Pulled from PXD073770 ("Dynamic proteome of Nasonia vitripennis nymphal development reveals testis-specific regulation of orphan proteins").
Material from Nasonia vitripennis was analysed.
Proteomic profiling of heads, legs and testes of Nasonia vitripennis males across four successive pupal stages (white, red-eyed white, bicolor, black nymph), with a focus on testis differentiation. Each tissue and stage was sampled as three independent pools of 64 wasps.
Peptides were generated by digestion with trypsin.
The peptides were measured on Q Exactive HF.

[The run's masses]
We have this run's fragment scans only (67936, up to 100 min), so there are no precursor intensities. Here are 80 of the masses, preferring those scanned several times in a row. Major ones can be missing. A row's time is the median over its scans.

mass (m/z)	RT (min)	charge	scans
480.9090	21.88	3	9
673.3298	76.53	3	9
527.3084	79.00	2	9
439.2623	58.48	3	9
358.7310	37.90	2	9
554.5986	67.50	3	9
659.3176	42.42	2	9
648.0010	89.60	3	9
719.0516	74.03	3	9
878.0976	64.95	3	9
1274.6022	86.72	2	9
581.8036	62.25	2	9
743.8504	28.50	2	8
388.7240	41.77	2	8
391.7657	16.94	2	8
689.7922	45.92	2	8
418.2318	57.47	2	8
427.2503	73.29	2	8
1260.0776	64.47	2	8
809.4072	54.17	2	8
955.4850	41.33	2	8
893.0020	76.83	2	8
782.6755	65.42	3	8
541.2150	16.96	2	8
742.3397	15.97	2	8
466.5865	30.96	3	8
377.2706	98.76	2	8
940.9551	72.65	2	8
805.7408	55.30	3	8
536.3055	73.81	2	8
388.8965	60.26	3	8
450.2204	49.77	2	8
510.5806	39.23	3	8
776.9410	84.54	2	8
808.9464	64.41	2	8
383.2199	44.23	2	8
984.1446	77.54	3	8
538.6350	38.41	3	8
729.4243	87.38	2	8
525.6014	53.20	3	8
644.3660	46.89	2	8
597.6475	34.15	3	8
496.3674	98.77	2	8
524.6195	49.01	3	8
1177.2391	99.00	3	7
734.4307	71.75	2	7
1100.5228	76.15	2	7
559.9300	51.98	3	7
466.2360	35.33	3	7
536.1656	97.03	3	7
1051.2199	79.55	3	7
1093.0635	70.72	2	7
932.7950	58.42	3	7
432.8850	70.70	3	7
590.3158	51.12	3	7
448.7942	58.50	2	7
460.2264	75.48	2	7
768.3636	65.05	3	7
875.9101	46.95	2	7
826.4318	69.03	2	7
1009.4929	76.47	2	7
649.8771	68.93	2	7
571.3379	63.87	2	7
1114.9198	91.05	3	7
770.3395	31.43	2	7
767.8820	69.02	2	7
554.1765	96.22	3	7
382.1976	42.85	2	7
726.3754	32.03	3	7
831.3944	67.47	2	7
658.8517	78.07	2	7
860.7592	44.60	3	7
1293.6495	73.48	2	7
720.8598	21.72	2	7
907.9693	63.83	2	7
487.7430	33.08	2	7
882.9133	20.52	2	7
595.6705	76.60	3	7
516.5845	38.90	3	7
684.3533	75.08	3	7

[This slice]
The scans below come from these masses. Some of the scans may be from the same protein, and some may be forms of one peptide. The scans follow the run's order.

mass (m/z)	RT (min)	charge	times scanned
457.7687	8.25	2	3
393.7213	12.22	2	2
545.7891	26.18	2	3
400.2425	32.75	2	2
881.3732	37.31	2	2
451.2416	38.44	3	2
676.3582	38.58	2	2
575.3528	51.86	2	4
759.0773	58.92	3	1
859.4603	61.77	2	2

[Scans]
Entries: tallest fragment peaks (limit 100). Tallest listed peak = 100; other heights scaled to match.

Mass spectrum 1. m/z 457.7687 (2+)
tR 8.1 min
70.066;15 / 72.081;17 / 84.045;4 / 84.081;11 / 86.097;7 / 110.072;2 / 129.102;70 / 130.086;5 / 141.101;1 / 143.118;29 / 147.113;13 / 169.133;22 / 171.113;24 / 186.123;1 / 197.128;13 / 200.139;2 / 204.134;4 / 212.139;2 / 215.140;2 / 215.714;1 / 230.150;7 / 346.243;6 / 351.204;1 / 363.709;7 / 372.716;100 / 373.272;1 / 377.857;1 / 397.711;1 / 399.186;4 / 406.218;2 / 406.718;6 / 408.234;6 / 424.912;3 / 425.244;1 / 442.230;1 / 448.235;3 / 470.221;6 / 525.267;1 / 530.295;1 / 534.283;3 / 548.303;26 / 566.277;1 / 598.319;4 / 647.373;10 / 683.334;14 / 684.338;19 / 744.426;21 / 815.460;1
Peptide call: VAPVSDAKK
Confidence in the match: 99%
From: Calponin-homology (CH) domain-containing protein (A0A7M7LQ93)
Matched peaks:
- y1, 147.113
- y3, 346.243
- y5, 548.303
- y6, 647.373
- y7, 744.426
- y7²⁺, 372.716
- y8, 815.460
- y8²⁺, 408.234
- b2, 171.113
- y1-H2O, 129.102
- y1-NH3, 130.086
- y5-H2O, 530.295
- y7-H2O²⁺, 363.709
- a2, 143.118
- int PV-CO, 169.133
- int PV, 197.128
- int AK, 200.139
- int PVSD, 399.186
- int PVSDA, 470.221
- int PVSDAK, 598.319
- P immonium, 70.066
- V immonium, 72.081
- K-NH3 immonium, 84.081

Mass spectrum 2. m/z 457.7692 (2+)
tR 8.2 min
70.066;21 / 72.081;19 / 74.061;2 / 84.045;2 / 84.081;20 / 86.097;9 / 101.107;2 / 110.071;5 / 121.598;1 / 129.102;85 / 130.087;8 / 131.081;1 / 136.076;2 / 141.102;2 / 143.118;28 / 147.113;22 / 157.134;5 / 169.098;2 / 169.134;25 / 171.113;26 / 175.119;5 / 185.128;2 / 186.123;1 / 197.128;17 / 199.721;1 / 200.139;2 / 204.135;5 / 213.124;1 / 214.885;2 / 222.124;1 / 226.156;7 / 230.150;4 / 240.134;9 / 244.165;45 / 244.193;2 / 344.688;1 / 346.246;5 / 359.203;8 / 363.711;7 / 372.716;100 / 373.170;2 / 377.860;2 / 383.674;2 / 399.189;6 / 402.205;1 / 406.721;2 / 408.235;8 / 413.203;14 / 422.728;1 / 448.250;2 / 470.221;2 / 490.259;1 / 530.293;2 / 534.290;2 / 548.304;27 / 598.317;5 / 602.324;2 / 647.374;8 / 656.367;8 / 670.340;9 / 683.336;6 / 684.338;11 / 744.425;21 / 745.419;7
The same precursor as scan 1 and at about the same time. Recurring here: scan 1's b2, y1, y3, y5, y6, y7, y7²⁺ and y8²⁺.
Peptide call: VAPVSDAKK
Confidence in the match: 99%
From: Calponin-homology (CH) domain-containing protein (A0A7M7LQ93)
Matched peaks:
- y1, 147.113
- y3, 346.246
- y5, 548.304
- y6, 647.374
- y7, 744.425
- y7²⁺, 372.716
- y8²⁺, 408.235
- b2, 171.113
- y1-H2O, 129.102
- y1-NH3, 130.087
- y5-H2O, 530.293
- y7-H2O²⁺, 363.711
- a2, 143.118
- int AP-CO, 141.102
- int AP, 169.098
- int PV-CO, 169.134
- int PV, 197.128
- int AK, 200.139
- int VSDA, 373.170
- int PVSD, 399.189
- int PVSDAK, 598.317
- P immonium, 70.066
- V immonium, 72.081
- K-NH3 immonium, 84.081
- K immonium, 101.107

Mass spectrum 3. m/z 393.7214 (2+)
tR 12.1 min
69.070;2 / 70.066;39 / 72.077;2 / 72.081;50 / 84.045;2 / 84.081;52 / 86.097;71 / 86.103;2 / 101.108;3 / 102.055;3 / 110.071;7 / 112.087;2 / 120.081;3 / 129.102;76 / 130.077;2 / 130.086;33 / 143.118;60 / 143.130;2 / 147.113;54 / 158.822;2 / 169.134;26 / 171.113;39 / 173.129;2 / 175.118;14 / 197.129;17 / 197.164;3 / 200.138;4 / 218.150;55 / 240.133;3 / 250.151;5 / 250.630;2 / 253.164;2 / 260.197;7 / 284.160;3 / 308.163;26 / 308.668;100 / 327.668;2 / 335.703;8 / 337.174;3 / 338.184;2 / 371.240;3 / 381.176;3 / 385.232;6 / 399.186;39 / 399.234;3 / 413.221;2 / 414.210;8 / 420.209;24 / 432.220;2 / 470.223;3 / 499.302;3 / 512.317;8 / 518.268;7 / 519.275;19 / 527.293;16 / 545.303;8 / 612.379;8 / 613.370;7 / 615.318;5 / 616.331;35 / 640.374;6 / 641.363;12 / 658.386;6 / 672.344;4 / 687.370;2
Against scan 1, this peptide measures about 128.09 Da lighter. The peaks in common include scan 1's b2 and y1. Moved by the same mass, divided by the ion's charge: that scan's y3 to 218.150 (y2 here), y5 to 420.209 (y4 here), y6 to 519.275 (y5 here), y7 to 616.331 (y6 here), y7²⁺ to 308.668 (y6²⁺ here).
Peptide call: VAPVSDAK
Confidence in the match: 99%
From: Calponin-homology (CH) domain-containing protein (A0A7M7LQ93)
Matched peaks:
- y1, 147.113
- y2, 218.150
- y4, 420.209
- y5, 519.275
- y6, 616.331
- y6²⁺, 308.668
- y7, 687.370
- b2, 171.113
- y1-H2O, 129.102
- y1-NH3, 130.086
- y2-H2O, 200.138
- a2, 143.118
- int PV-CO, 169.134
- int PV, 197.129
- int PVS, 284.160
- int PVSD, 399.186
- int PVSDA, 470.223
- P immonium, 70.066
- V immonium, 72.081
- K-NH3 immonium, 84.081
- K immonium, 101.108

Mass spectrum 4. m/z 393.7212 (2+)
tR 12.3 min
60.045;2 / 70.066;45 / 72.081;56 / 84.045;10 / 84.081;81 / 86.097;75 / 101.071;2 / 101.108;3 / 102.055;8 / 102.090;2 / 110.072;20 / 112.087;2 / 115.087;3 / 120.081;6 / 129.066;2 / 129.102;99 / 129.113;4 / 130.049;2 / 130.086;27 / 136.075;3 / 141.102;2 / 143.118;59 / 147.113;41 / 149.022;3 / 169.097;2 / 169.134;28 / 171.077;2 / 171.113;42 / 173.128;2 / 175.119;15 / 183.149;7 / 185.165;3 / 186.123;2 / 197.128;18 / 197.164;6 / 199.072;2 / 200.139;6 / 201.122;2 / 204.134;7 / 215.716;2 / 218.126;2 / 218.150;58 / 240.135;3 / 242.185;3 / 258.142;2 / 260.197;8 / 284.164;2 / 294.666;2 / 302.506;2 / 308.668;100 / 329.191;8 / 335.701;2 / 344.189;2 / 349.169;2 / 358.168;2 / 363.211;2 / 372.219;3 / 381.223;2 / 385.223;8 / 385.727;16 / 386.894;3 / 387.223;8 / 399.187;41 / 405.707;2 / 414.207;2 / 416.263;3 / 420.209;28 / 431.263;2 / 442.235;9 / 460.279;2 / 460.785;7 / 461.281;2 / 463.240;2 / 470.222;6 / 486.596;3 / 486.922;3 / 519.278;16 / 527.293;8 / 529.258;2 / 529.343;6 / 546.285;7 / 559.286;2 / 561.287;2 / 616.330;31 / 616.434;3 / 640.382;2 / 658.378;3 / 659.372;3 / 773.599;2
The same precursor as scan 3 and at about the same time. Recurring here: that scan's b2, y1, y2, y4, y5, y6 and y6²⁺.
Peptide call: VAPVSDAK
Confidence in the match: 99%
From: Calponin-homology (CH) domain-containing protein (A0A7M7LQ93)
Matched peaks:
- y1, 147.113
- y2, 218.150
- y4, 420.209
- y5, 519.278
- y6, 616.330
- y6²⁺, 308.668
- y7²⁺, 344.189
- b2, 171.113
- y1-H2O, 129.102
- y1-NH3, 130.086
- y2-H2O, 200.139
- y2-NH3, 201.122
- a2, 143.118
- int AP-CO, 141.102
- int AP, 169.097
- int PV-CO, 169.134
- int PV, 197.128
- int PVSD, 399.187
- int PVSDA, 470.222
- S immonium, 60.045
- P immonium, 70.066
- V immonium, 72.081
- K-NH3 immonium, 84.081
- K immonium, 101.108

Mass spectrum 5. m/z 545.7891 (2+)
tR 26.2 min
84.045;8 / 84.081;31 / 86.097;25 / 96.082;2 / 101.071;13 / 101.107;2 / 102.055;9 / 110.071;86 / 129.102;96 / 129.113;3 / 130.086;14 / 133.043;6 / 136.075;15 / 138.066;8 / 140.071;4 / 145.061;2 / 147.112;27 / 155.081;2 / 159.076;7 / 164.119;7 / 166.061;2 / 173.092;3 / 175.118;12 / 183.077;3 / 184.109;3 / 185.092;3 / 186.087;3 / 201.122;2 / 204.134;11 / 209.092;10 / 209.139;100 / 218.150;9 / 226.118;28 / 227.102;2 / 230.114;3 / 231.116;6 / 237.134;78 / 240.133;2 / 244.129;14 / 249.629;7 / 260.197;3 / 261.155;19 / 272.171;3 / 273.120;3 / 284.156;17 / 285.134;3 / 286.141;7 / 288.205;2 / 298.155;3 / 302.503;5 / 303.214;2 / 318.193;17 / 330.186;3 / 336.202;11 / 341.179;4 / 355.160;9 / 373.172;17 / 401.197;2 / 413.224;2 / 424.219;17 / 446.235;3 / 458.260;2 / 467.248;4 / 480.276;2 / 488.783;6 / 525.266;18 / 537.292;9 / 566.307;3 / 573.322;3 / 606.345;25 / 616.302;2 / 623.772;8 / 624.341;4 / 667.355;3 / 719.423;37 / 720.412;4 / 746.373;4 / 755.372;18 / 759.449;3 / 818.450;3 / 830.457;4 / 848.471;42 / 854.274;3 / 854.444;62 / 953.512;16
Peptide call: HVVMVTYGGK
Confidence in the match: 99%
From: Calponin-homology (CH) domain-containing protein (A0A7M7LQ93)
Matched peaks:
- y1, 147.112
- y2, 204.134
- y3, 261.155
- y4, 424.219
- y5, 525.266
- y6, 624.341
- y7, 755.372
- y8, 854.444
- y9, 953.512
- b2, 237.134
- b3, 336.202
- b4, 467.248
- b5, 566.307
- b6, 667.355
- y1-H2O, 129.102
- y1-NH3, 130.086
- y3-NH3, 244.129
- b3-H2O, 318.193
- a2, 209.139
- int VT, 201.122
- int VM, 231.116
- int VVM, 330.186
- K-NH3 immonium, 84.081
- K immonium, 101.107
- H immonium, 110.071
- Y immonium, 136.075

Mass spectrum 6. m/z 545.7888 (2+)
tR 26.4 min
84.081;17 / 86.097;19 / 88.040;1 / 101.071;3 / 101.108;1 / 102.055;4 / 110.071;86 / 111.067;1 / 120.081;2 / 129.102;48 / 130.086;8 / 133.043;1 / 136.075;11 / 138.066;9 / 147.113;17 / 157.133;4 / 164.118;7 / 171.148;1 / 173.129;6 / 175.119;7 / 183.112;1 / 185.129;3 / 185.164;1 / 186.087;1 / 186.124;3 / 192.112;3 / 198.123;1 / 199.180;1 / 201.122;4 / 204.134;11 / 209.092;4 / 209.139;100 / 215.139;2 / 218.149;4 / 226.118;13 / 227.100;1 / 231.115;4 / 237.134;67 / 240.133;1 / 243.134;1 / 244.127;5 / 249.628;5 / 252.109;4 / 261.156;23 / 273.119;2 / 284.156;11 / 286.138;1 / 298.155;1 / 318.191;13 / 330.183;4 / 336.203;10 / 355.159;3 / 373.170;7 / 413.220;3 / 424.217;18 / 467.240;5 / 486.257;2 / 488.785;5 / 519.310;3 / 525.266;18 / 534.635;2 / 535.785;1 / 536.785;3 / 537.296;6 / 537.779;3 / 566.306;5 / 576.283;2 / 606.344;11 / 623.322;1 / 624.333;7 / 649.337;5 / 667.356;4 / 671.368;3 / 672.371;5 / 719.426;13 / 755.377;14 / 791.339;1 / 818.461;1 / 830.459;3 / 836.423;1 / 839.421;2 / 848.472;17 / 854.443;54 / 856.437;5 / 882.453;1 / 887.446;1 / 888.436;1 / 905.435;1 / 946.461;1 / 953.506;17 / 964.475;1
The same precursor as scan 5 and at about the same time. Shared peaks include that scan's y2, y3, y4, y5, y6, y7, y8 and y9.
Peptide call: HVVMVTYGGK
Confidence in the match: 99%
From: Calponin-homology (CH) domain-containing protein (A0A7M7LQ93)
Matched peaks:
- y1, 147.113
- y2, 204.134
- y3, 261.156
- y4, 424.217
- y5, 525.266
- y6, 624.333
- y7, 755.377
- y8, 854.443
- y9, 953.506
- b2, 237.134
- b3, 336.203
- b4, 467.240
- b5, 566.306
- b6, 667.356
- b8, 887.446
- y1-H2O, 129.102
- y1-NH3, 130.086
- y2-H2O, 186.124
- y3-NH3, 244.127
- y8-H2O, 836.423
- b3-H2O, 318.191
- a2, 209.139
- p-H2O²⁺, 536.785
- int VT-CO, 173.129
- int VT-H2O, 183.112
- int VT, 201.122
- int VM, 231.115
- int VVM, 330.183
- K-NH3 immonium, 84.081
- K immonium, 101.108
- H immonium, 110.071
- Y immonium, 136.075
Probably co-isolated: DKELSSLTAK (2+), giving y2 218.149, b3 373.170, b4 486.257, y5 519.310, y6 606.344, y7 719.426, y8 848.472

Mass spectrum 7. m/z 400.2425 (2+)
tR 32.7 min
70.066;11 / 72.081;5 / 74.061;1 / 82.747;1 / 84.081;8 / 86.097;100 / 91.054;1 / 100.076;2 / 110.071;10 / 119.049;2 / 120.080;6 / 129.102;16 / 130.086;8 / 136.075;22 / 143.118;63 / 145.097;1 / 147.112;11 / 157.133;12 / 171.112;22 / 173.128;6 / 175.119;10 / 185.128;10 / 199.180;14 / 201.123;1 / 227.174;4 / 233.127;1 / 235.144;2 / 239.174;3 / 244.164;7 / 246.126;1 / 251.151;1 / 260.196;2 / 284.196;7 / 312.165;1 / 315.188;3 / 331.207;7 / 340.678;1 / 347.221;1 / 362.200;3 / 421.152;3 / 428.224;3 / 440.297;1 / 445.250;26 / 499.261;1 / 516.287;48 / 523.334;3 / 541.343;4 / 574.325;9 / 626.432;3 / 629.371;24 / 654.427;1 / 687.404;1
Peptide call: GLLANGVR
Confidence in the match: 99%
From: Calponin-homology (CH) domain-containing protein (A0A7M7LQ93)
Matched peaks:
- y1, 175.119
- y3, 331.207
- y4, 445.250
- y5, 516.287
- y6, 629.371
- y6²⁺, 315.188
- b2, 171.112
- b3, 284.196
- y4-NH3, 428.224
- y5-NH3, 499.261
- a2, 143.118
- int LA-CO, 157.133
- int LA, 185.128
- int LL-CO, 199.180
- int LL, 227.174
- V immonium, 72.081
- L/I immonium, 86.097

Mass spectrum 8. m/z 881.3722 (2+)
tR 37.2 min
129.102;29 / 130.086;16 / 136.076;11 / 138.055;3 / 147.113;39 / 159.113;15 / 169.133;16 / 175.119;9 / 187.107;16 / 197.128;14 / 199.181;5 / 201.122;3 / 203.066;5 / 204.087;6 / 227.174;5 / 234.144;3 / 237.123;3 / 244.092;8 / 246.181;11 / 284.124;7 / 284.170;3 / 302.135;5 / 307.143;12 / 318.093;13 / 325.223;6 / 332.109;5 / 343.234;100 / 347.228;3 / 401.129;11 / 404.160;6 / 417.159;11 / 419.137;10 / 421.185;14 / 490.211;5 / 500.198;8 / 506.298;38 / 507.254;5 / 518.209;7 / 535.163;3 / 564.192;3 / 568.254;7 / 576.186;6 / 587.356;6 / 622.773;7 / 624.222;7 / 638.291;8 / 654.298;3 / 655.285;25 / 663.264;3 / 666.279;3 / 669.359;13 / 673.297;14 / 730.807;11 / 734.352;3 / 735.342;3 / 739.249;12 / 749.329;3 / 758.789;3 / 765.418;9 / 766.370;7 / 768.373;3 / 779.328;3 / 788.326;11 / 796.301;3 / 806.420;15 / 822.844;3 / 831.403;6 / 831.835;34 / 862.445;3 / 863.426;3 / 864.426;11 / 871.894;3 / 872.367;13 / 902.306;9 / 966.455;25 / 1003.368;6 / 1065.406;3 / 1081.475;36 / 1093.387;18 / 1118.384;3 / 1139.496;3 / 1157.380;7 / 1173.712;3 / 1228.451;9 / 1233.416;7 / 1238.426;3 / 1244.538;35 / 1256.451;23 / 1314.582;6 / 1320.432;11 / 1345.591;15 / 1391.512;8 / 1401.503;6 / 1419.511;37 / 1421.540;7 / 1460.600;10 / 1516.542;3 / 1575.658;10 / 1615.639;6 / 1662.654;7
Peptide call: VSDDTYDC[Carbamidomethyl]HYYPVK
Confidence in the match: 99%
From: Calponin-homology (CH) domain-containing protein (A0A7M7LQ93)
Matched peaks:
- y1, 147.113
- y2, 246.181
- y3, 343.234
- y4, 506.298
- y5, 669.359
- y6, 806.420
- y7, 966.455
- y8, 1081.475
- y9, 1244.538
- y9²⁺, 622.773
- y10, 1345.591
- y10²⁺, 673.297
- y11, 1460.600
- y11²⁺, 730.807
- y12, 1575.658
- y12²⁺, 788.326
- y13, 1662.654
- y13²⁺, 831.835
- b2, 187.107
- b3, 302.135
- b4, 417.159
- b5, 518.209
- b7, 796.301
- b9, 1093.387
- b10, 1256.451
- b11, 1419.511
- b12²⁺, 758.789
- b13, 1615.639
- y1-H2O, 129.102
- y1-NH3, 130.086
- y3-H2O, 325.223
- y12-H2O²⁺, 779.328
- y13-H2O²⁺, 822.844
- b3-H2O, 284.124
- b5-H2O, 500.198
- b6-H2O, 663.264
- b10-H2O, 1238.426
- b11-H2O, 1401.503
- a2, 159.113
- a5, 490.211
- a10, 1228.451
- a11, 1391.512
- p-H2O²⁺, 872.367
- int PV-CO, 169.133
- int PV, 197.128
- int SD, 203.066
- int SDD, 318.093
- int DDT, 332.109
- int YDC[Carbamidomethyl]H, 576.186
- int C[Carbamidomethyl]HYY, 624.222
- Y immonium, 136.076

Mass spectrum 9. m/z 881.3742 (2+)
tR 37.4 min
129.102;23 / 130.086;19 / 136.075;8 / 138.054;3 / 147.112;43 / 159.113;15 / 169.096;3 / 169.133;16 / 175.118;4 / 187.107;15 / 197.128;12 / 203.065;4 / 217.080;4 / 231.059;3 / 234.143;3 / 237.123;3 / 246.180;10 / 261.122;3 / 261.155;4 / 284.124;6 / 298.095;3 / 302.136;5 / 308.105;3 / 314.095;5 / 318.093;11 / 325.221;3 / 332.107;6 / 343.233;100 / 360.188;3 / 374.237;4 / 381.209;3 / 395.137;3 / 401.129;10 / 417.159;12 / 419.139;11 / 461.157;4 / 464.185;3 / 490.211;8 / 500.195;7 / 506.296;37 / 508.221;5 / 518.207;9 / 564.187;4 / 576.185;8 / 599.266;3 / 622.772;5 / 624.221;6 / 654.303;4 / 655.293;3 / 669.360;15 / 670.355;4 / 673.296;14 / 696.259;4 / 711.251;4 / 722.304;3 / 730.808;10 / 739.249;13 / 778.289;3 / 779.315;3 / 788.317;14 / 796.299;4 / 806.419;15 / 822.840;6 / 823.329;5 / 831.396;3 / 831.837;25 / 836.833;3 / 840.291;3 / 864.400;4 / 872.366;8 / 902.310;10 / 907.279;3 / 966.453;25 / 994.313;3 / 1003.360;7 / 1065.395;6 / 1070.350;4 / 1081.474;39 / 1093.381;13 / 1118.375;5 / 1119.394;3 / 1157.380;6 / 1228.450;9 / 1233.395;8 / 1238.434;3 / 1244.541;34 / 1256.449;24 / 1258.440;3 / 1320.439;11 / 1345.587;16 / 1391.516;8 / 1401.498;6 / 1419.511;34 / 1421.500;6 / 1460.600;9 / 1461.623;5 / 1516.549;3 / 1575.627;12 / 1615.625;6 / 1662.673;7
The same precursor as scan 8 and at about the same time. The peaks in common include that scan's y10, y10²⁺, y11, y11²⁺, y12, y12²⁺, y13 and y13²⁺.
Peptide call: VSDDTYDC[Carbamidomethyl]HYYPVK
Confidence in the match: 99%
From: Calponin-homology (CH) domain-containing protein (A0A7M7LQ93)
Matched peaks:
- y1, 147.112
- y2, 246.180
- y3, 343.233
- y4, 506.296
- y5, 669.360
- y6, 806.419
- y7, 966.453
- y8, 1081.474
- y9, 1244.541
- y9²⁺, 622.772
- y10, 1345.587
- y10²⁺, 673.296
- y11, 1460.600
- y11²⁺, 730.808
- y12, 1575.627
- y12²⁺, 788.317
- y13, 1662.673
- y13²⁺, 831.837
- b2, 187.107
- b3, 302.136
- b4, 417.159
- b5, 518.207
- b7, 796.299
- b9, 1093.381
- b10, 1256.449
- b11, 1419.511
- b12, 1516.549
- b13, 1615.625
- y1-H2O, 129.102
- y1-NH3, 130.086
- y3-H2O, 325.221
- y11-NH3²⁺, 722.304
- y12-H2O²⁺, 779.315
- y13-H2O²⁺, 822.840
- y13-NH3²⁺, 823.329
- b2-H2O, 169.096
- b3-H2O, 284.124
- b5-H2O, 500.195
- b7-H2O, 778.289
- b10-H2O, 1238.434
- b11-H2O, 1401.498
- a2, 159.113
- a5, 490.211
- a9, 1065.395
- a10, 1228.450
- a11, 1391.516
- p-H2O²⁺, 872.366
- int PV-CO, 169.133
- int PV, 197.128
- int SD, 203.065
- int DT, 217.080
- int DD, 231.059
- int YP, 261.122
- int C[Carbamidomethyl]H, 298.095
- int DDT-H2O, 314.095
- int SDD, 318.093
- int DDT, 332.107
- int YPV, 360.188
- int SDDT, 419.139
- int C[Carbamidomethyl]HY, 461.157
- int YDC[Carbamidomethyl]H, 576.185
- int C[Carbamidomethyl]HYY, 624.221
- Y immonium, 136.075

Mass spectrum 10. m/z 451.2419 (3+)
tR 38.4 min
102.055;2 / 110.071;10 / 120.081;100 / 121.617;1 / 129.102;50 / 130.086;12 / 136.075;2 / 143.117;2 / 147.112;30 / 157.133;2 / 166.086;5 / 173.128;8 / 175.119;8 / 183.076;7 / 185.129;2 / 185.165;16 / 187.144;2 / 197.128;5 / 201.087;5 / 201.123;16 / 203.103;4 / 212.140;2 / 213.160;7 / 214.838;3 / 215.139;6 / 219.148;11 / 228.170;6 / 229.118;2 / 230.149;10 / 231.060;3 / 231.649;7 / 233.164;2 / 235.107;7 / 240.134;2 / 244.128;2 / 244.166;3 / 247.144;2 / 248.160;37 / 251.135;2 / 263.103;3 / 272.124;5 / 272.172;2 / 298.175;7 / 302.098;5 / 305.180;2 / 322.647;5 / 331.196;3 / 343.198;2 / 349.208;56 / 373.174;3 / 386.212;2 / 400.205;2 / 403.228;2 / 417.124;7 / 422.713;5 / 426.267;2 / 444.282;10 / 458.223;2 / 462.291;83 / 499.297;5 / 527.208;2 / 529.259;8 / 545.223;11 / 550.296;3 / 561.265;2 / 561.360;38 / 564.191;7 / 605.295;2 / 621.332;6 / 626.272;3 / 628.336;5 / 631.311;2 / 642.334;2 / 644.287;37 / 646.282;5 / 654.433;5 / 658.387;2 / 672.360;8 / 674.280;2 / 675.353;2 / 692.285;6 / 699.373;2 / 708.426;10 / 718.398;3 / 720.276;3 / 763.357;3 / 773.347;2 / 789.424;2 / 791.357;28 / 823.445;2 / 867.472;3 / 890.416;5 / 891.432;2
Peptide call: VKDDADFVITTK
Confidence in the match: 99%
From: Calponin-homology (CH) domain-containing protein (A0A7M7LQ93)
Matched peaks:
- y1, 147.112
- y2, 248.160
- y3, 349.208
- y4, 462.291
- y4²⁺, 231.649
- y5, 561.360
- y6, 708.426
- b2, 228.170
- b3, 343.198
- b4, 458.223
- b5, 529.259
- b6, 644.287
- b6²⁺, 322.647
- b7, 791.357
- b8, 890.416
- y1-H2O, 129.102
- y1-NH3, 130.086
- y2-H2O, 230.149
- y3-H2O, 331.196
- y4-H2O, 444.282
- y7-H2O²⁺, 403.228
- b6-H2O, 626.272
- b7-H2O, 773.347
- a7, 763.357
- int VI-CO, 185.165
- int IT-CO, 187.144
- int IT-H2O, 197.128
- int TT, 203.103
- int VI, 213.160
- int IT, 215.139
- int FV-CO, 219.148
- int DD, 231.060
- int DF-CO, 235.107
- int KD, 244.128
- int FV, 247.144
- int DF, 263.103
- int DDA, 302.098
- int DDAD, 417.124
- F immonium, 120.081

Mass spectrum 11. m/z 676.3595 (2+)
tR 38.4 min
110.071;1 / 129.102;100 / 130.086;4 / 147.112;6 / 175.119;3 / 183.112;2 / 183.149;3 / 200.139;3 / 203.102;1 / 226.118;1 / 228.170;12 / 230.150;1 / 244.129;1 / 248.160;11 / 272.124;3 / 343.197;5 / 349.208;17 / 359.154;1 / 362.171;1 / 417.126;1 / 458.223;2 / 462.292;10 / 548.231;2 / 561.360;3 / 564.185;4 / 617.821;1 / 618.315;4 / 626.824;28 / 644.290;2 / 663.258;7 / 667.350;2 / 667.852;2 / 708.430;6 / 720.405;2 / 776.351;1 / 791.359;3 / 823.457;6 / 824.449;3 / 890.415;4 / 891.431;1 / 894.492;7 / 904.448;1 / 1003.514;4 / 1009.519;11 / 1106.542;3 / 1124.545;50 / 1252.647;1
Same neutral mass as scan 10, in a different charge state and at about the same time. Shared peaks include scan 10's b6, b7, y1, y2, y3, y4, y5 and y6.
Peptide call: VKDDADFVITTK
Confidence in the match: 99%
From: Calponin-homology (CH) domain-containing protein (A0A7M7LQ93)
Matched peaks:
- y1, 147.112
- y2, 248.160
- y3, 349.208
- y4, 462.292
- y5, 561.360
- y6, 708.430
- y7, 823.457
- y8, 894.492
- y9, 1009.519
- y10, 1124.545
- y11, 1252.647
- y11²⁺, 626.824
- b2, 228.170
- b3, 343.197
- b4, 458.223
- b6, 644.290
- b7, 791.359
- b9, 1003.514
- y1-H2O, 129.102
- y1-NH3, 130.086
- y2-H2O, 230.150
- y10-H2O, 1106.542
- y11-H2O²⁺, 617.821
- y11-NH3²⁺, 618.315
- p-H2O²⁺, 667.350
- int TT, 203.102
- int KD, 244.129
- int KDD, 359.154
- int DFV, 362.171
- int DDAD, 417.126
- p-H2O²⁺ isotope, 667.852

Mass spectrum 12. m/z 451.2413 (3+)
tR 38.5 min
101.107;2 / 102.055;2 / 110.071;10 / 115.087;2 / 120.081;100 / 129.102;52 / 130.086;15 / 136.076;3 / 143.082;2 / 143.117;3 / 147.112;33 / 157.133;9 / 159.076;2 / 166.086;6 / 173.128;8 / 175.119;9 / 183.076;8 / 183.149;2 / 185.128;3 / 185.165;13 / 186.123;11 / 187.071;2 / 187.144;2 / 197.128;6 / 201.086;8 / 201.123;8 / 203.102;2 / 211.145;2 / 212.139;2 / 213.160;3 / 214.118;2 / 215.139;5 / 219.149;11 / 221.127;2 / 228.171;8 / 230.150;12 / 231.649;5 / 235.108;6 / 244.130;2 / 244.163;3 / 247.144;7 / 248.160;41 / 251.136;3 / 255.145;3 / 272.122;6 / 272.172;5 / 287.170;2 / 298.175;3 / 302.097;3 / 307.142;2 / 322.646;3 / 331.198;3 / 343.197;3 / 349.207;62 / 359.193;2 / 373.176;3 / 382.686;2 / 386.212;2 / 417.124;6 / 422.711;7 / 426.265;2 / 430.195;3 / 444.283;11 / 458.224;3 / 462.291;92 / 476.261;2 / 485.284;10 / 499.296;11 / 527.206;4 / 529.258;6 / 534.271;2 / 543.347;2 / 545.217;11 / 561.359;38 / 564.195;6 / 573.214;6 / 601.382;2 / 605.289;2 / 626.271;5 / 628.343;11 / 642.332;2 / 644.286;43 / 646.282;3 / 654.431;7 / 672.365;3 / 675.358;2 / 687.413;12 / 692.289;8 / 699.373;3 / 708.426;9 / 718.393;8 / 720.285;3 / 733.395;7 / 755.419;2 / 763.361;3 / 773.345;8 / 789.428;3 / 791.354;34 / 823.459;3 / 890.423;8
Same precursor as scan 10 and at about the same time. Recurring here: that scan's b8, y1, y2, y3, y4, y4²⁺, y5 and y6.
Peptide call: VKDDADFVITTK
Confidence in the match: 99%
From: Calponin-homology (CH) domain-containing protein (A0A7M7LQ93)
Matched peaks:
- y1, 147.112
- y2, 248.160
- y3, 349.207
- y4, 462.291
- y4²⁺, 231.649
- y5, 561.359
- y6, 708.426
- y7, 823.459
- b2, 228.171
- b3, 343.197
- b4, 458.224
- b5, 529.258
- b6, 644.286
- b6²⁺, 322.646
- b7, 791.354
- b8, 890.423
- y1-H2O, 129.102
- y1-NH3, 130.086
- y2-H2O, 230.150
- y3-H2O, 331.198
- y4-H2O, 444.283
- y5-H2O, 543.347
- b2-NH3, 211.145
- b6-H2O, 626.271
- b7-H2O, 773.345
- a7, 763.361
- int DA-CO, 159.076
- int VI-CO, 185.165
- int DA, 187.071
- int IT-CO, 187.144
- int IT-H2O, 197.128
- int TT, 203.102
- int VI, 213.160
- int IT, 215.139
- int FV-CO, 219.149
- int KD, 244.130
- int FV, 247.144
- int DDA, 302.097
- int DDAD, 417.124
- int KDDA, 430.195
- K immonium, 101.107
- F immonium, 120.081

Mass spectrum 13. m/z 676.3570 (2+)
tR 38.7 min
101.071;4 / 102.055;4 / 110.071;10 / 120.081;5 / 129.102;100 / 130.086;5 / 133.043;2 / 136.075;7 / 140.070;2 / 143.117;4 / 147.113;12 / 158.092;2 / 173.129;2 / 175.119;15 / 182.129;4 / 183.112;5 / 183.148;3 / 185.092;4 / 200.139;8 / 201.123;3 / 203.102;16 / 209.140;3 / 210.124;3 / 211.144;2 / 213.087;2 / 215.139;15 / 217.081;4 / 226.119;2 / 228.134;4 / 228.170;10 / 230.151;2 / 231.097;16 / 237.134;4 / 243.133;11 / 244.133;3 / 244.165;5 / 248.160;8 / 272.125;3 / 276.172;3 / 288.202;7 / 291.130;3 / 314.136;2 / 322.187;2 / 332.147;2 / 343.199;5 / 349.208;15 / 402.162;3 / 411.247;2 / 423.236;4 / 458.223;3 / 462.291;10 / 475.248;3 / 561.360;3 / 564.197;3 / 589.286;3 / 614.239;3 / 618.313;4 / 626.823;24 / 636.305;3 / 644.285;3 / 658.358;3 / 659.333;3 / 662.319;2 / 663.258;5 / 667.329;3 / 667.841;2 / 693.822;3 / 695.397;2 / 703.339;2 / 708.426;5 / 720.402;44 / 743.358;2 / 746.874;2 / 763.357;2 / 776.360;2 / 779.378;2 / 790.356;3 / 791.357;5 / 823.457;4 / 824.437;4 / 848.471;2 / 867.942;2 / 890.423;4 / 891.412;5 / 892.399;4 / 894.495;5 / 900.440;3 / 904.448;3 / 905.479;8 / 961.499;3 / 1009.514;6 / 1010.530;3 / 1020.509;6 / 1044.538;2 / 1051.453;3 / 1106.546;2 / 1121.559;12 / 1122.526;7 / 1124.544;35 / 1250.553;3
The same neutral mass as scan 12, at another charge and at about the same time. Recurring here: that scan's b8, y1, y2, y3, y4, y5, y6 and y7.
Peptide call: VKDDADFVITTK
Confidence in the match: 99%
From: Calponin-homology (CH) domain-containing protein (A0A7M7LQ93)
Matched peaks:
- y1, 147.113
- y2, 248.160
- y3, 349.208
- y4, 462.291
- y5, 561.360
- y6, 708.426
- y7, 823.457
- y8, 894.495
- y9, 1009.514
- y10, 1124.544
- y11²⁺, 626.823
- b2, 228.170
- b3, 343.199
- b4, 458.223
- b6, 644.285
- b7, 791.357
- b8, 890.423
- y1-H2O, 129.102
- y1-NH3, 130.086
- y2-H2O, 230.151
- y11-NH3²⁺, 618.313
- b2-NH3, 211.144
- b6-NH3²⁺, 314.136
- a7, 763.357
- p-NH3²⁺, 667.841
- F immonium, 120.081

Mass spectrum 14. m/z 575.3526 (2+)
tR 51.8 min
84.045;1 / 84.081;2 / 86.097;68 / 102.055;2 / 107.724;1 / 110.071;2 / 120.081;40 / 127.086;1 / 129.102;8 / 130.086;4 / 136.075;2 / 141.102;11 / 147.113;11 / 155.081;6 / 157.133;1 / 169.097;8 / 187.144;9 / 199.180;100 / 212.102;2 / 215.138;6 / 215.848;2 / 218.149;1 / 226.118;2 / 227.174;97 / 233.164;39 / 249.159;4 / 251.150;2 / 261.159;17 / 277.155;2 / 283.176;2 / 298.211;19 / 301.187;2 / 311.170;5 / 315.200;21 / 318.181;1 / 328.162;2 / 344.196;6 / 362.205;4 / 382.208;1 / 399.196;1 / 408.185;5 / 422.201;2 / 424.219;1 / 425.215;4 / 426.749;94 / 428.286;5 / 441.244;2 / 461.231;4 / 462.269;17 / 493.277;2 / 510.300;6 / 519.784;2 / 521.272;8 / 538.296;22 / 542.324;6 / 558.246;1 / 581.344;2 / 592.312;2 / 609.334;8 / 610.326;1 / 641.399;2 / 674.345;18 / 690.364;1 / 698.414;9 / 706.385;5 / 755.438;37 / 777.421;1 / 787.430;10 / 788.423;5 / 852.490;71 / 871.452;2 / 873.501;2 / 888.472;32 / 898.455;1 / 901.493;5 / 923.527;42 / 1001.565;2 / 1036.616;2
Peptide call: IIAPGGVNLPAK
Confidence in the match: 99%
From: Calponin-homology (CH) domain-containing protein (A0A7M7LQ93)
Matched peaks:
- y1, 147.113
- y2, 218.149
- y3, 315.200
- y4, 428.286
- y5, 542.324
- y6, 641.399
- y7, 698.414
- y8, 755.438
- y9, 852.490
- y9²⁺, 426.749
- y10, 923.527
- y10²⁺, 462.269
- y11, 1036.616
- b2, 227.174
- b3, 298.211
- y1-H2O, 129.102
- y1-NH3, 130.086
- y11-NH3²⁺, 510.300
- a2, 199.180
- int PG-CO, 127.086
- int AP-CO, 141.102
- int PG, 155.081
- int AP, 169.097
- int PGG, 212.102
- int APG, 226.118
- int PGGV, 311.170
- int GGVN, 328.162
- int PGGVN, 425.215
- int PGGVNL, 538.296
- K-NH3 immonium, 84.081
- L/I immonium, 86.097

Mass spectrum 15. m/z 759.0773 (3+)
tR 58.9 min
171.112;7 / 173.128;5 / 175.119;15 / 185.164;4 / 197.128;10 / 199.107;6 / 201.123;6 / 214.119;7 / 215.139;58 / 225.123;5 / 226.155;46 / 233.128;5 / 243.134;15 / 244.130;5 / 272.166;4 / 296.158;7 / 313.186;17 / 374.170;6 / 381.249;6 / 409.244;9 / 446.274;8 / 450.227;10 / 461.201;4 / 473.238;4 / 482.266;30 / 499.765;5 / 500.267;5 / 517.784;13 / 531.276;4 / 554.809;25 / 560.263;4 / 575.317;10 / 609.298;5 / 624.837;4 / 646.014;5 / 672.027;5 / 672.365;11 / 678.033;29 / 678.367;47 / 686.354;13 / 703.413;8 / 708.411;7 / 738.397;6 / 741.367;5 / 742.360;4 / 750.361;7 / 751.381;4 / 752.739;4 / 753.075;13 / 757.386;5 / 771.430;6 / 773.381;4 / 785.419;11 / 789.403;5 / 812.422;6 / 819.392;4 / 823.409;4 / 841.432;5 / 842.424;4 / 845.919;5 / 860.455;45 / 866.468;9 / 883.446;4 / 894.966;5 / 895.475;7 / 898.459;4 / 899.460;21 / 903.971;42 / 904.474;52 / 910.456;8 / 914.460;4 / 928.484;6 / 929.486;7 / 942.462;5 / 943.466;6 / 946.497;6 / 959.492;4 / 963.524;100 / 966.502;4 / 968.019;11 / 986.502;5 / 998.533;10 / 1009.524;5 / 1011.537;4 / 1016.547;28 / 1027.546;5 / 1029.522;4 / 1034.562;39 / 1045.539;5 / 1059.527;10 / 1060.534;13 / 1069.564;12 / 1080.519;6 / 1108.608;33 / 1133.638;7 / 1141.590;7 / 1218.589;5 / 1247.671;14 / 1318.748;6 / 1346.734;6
Peptide call: EIPKSPFEVNVAPYKESAIR at M+1
Confidence in the match: 99%
From: Calponin-homology (CH) domain-containing protein (A0A7M7LQ93)
Matched peaks:
- y1, 175.119
- y4, 446.274
- y5, 575.317
- y6, 703.413
- y7, 866.468
- y8, 963.524
- y8²⁺, 482.266
- y9, 1034.562
- y9²⁺, 517.784
- y10, 1133.638
- y11, 1247.671
- y12, 1346.734
- y13²⁺, 738.397
- y15²⁺, 860.455
- y16²⁺, 903.971
- y17²⁺, 968.019
- y18²⁺, 1016.547
- y18³⁺, 678.033
- b2, 243.134
- b8, 928.484
- b9, 1027.546
- b10, 1141.590
- y8-NH3, 946.497
- y16-H2O²⁺, 894.966
- b2-H2O, 225.123
- a2, 215.139
- p-H2O³⁺, 752.739
- int VA, 171.112
- int VN, 214.119
- int PK, 226.155
- int PKS, 313.186
- int PFE, 374.170
- int SPFE, 461.201
- int PFEV, 473.238
- int PKSPFE, 686.354
- y18³⁺ isotope, 678.367
- p-H2O³⁺ isotope, 753.075
- y16-H2O²⁺ isotope, 895.475
- y16²⁺ isotope, 904.474
- b8 isotope, 929.486

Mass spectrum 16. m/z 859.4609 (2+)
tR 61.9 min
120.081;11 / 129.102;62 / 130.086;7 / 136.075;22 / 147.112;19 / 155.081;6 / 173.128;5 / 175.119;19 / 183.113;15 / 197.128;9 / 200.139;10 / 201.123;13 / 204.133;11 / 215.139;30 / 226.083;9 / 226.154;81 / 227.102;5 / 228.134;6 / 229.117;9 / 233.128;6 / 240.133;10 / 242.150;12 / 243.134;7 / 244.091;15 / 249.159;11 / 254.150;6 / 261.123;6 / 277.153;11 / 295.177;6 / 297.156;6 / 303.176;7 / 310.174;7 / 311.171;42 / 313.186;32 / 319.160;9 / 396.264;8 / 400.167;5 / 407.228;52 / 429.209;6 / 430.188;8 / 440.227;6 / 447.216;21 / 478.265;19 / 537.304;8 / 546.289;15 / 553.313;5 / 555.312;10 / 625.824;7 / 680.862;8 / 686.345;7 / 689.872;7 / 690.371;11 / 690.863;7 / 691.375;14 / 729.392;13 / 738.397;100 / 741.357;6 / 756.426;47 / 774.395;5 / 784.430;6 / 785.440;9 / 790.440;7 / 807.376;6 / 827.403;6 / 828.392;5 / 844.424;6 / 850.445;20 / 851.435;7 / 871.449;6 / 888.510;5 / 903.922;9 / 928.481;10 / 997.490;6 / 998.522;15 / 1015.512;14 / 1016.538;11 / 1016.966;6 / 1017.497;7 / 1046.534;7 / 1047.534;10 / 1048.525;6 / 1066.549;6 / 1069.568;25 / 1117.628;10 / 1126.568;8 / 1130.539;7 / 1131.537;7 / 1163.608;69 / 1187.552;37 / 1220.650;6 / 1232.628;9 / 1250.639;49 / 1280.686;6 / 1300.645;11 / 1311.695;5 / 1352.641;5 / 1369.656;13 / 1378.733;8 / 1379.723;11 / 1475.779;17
Peptide call: EIPKSPFEVNVAPYK
Confidence in the match: 99%
From: Calponin-homology (CH) domain-containing protein (A0A7M7LQ93)
Matched peaks:
- y1, 147.112
- y2, 310.174
- y3, 407.228
- y4, 478.265
- y6, 691.375
- y7, 790.440
- y9, 1066.549
- y10, 1163.608
- y11, 1250.639
- y11²⁺, 625.824
- y12, 1378.733
- y12²⁺, 689.872
- y13, 1475.779
- y13²⁺, 738.397
- b2, 243.134
- b5, 555.312
- b8, 928.481
- b12, 1311.695
- y1-H2O, 129.102
- y1-NH3, 130.086
- y11-H2O, 1232.628
- y12-H2O²⁺, 680.862
- y13-H2O²⁺, 729.392
- b5-H2O, 537.304
- a2, 215.139
- int PKS-H2O, 295.177
- int PKS, 313.186
- int PKSPFE, 686.345
- F immonium, 120.081
- Y immonium, 136.075
- y12²⁺ isotope, 690.371

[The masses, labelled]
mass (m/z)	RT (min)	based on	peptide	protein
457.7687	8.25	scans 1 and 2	VAPVSDAKK	Calponin-homology (CH) domain-containing protein (A0A7M7LQ93)
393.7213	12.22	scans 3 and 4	VAPVSDAK	Calponin-homology (CH) domain-containing protein (A0A7M7LQ93)
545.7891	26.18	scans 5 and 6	HVVMVTYGGK	Calponin-homology (CH) domain-containing protein (A0A7M7LQ93)
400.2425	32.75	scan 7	GLLANGVR	Calponin-homology (CH) domain-containing protein (A0A7M7LQ93)
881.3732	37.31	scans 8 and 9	VSDDTYDC[Carbamidomethyl]HYYPVK	Calponin-homology (CH) domain-containing protein (A0A7M7LQ93)
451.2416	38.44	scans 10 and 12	VKDDADFVITTK	Calponin-homology (CH) domain-containing protein (A0A7M7LQ93)
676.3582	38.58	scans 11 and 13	VKDDADFVITTK	Calponin-homology (CH) domain-containing protein (A0A7M7LQ93)
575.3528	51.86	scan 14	IIAPGGVNLPAK	Calponin-homology (CH) domain-containing protein (A0A7M7LQ93)
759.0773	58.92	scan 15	EIPKSPFEVNVAPYKESAIR at M+1	Calponin-homology (CH) domain-containing protein (A0A7M7LQ93)
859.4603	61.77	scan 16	EIPKSPFEVNVAPYK	Calponin-homology (CH) domain-containing protein (A0A7M7LQ93)

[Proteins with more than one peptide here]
- Scans 1, 2, 3, 4, 5, 6, 7, 8, 9, 10, 11, 12, 13, 14, 15 and 16: 9 peptides of Calponin-homology (CH) domain-containing protein (A0A7M7LQ93). These scans cover residues 470-478, 485-504, 515-526, 530-543 and 547-576 of its 2242 residues.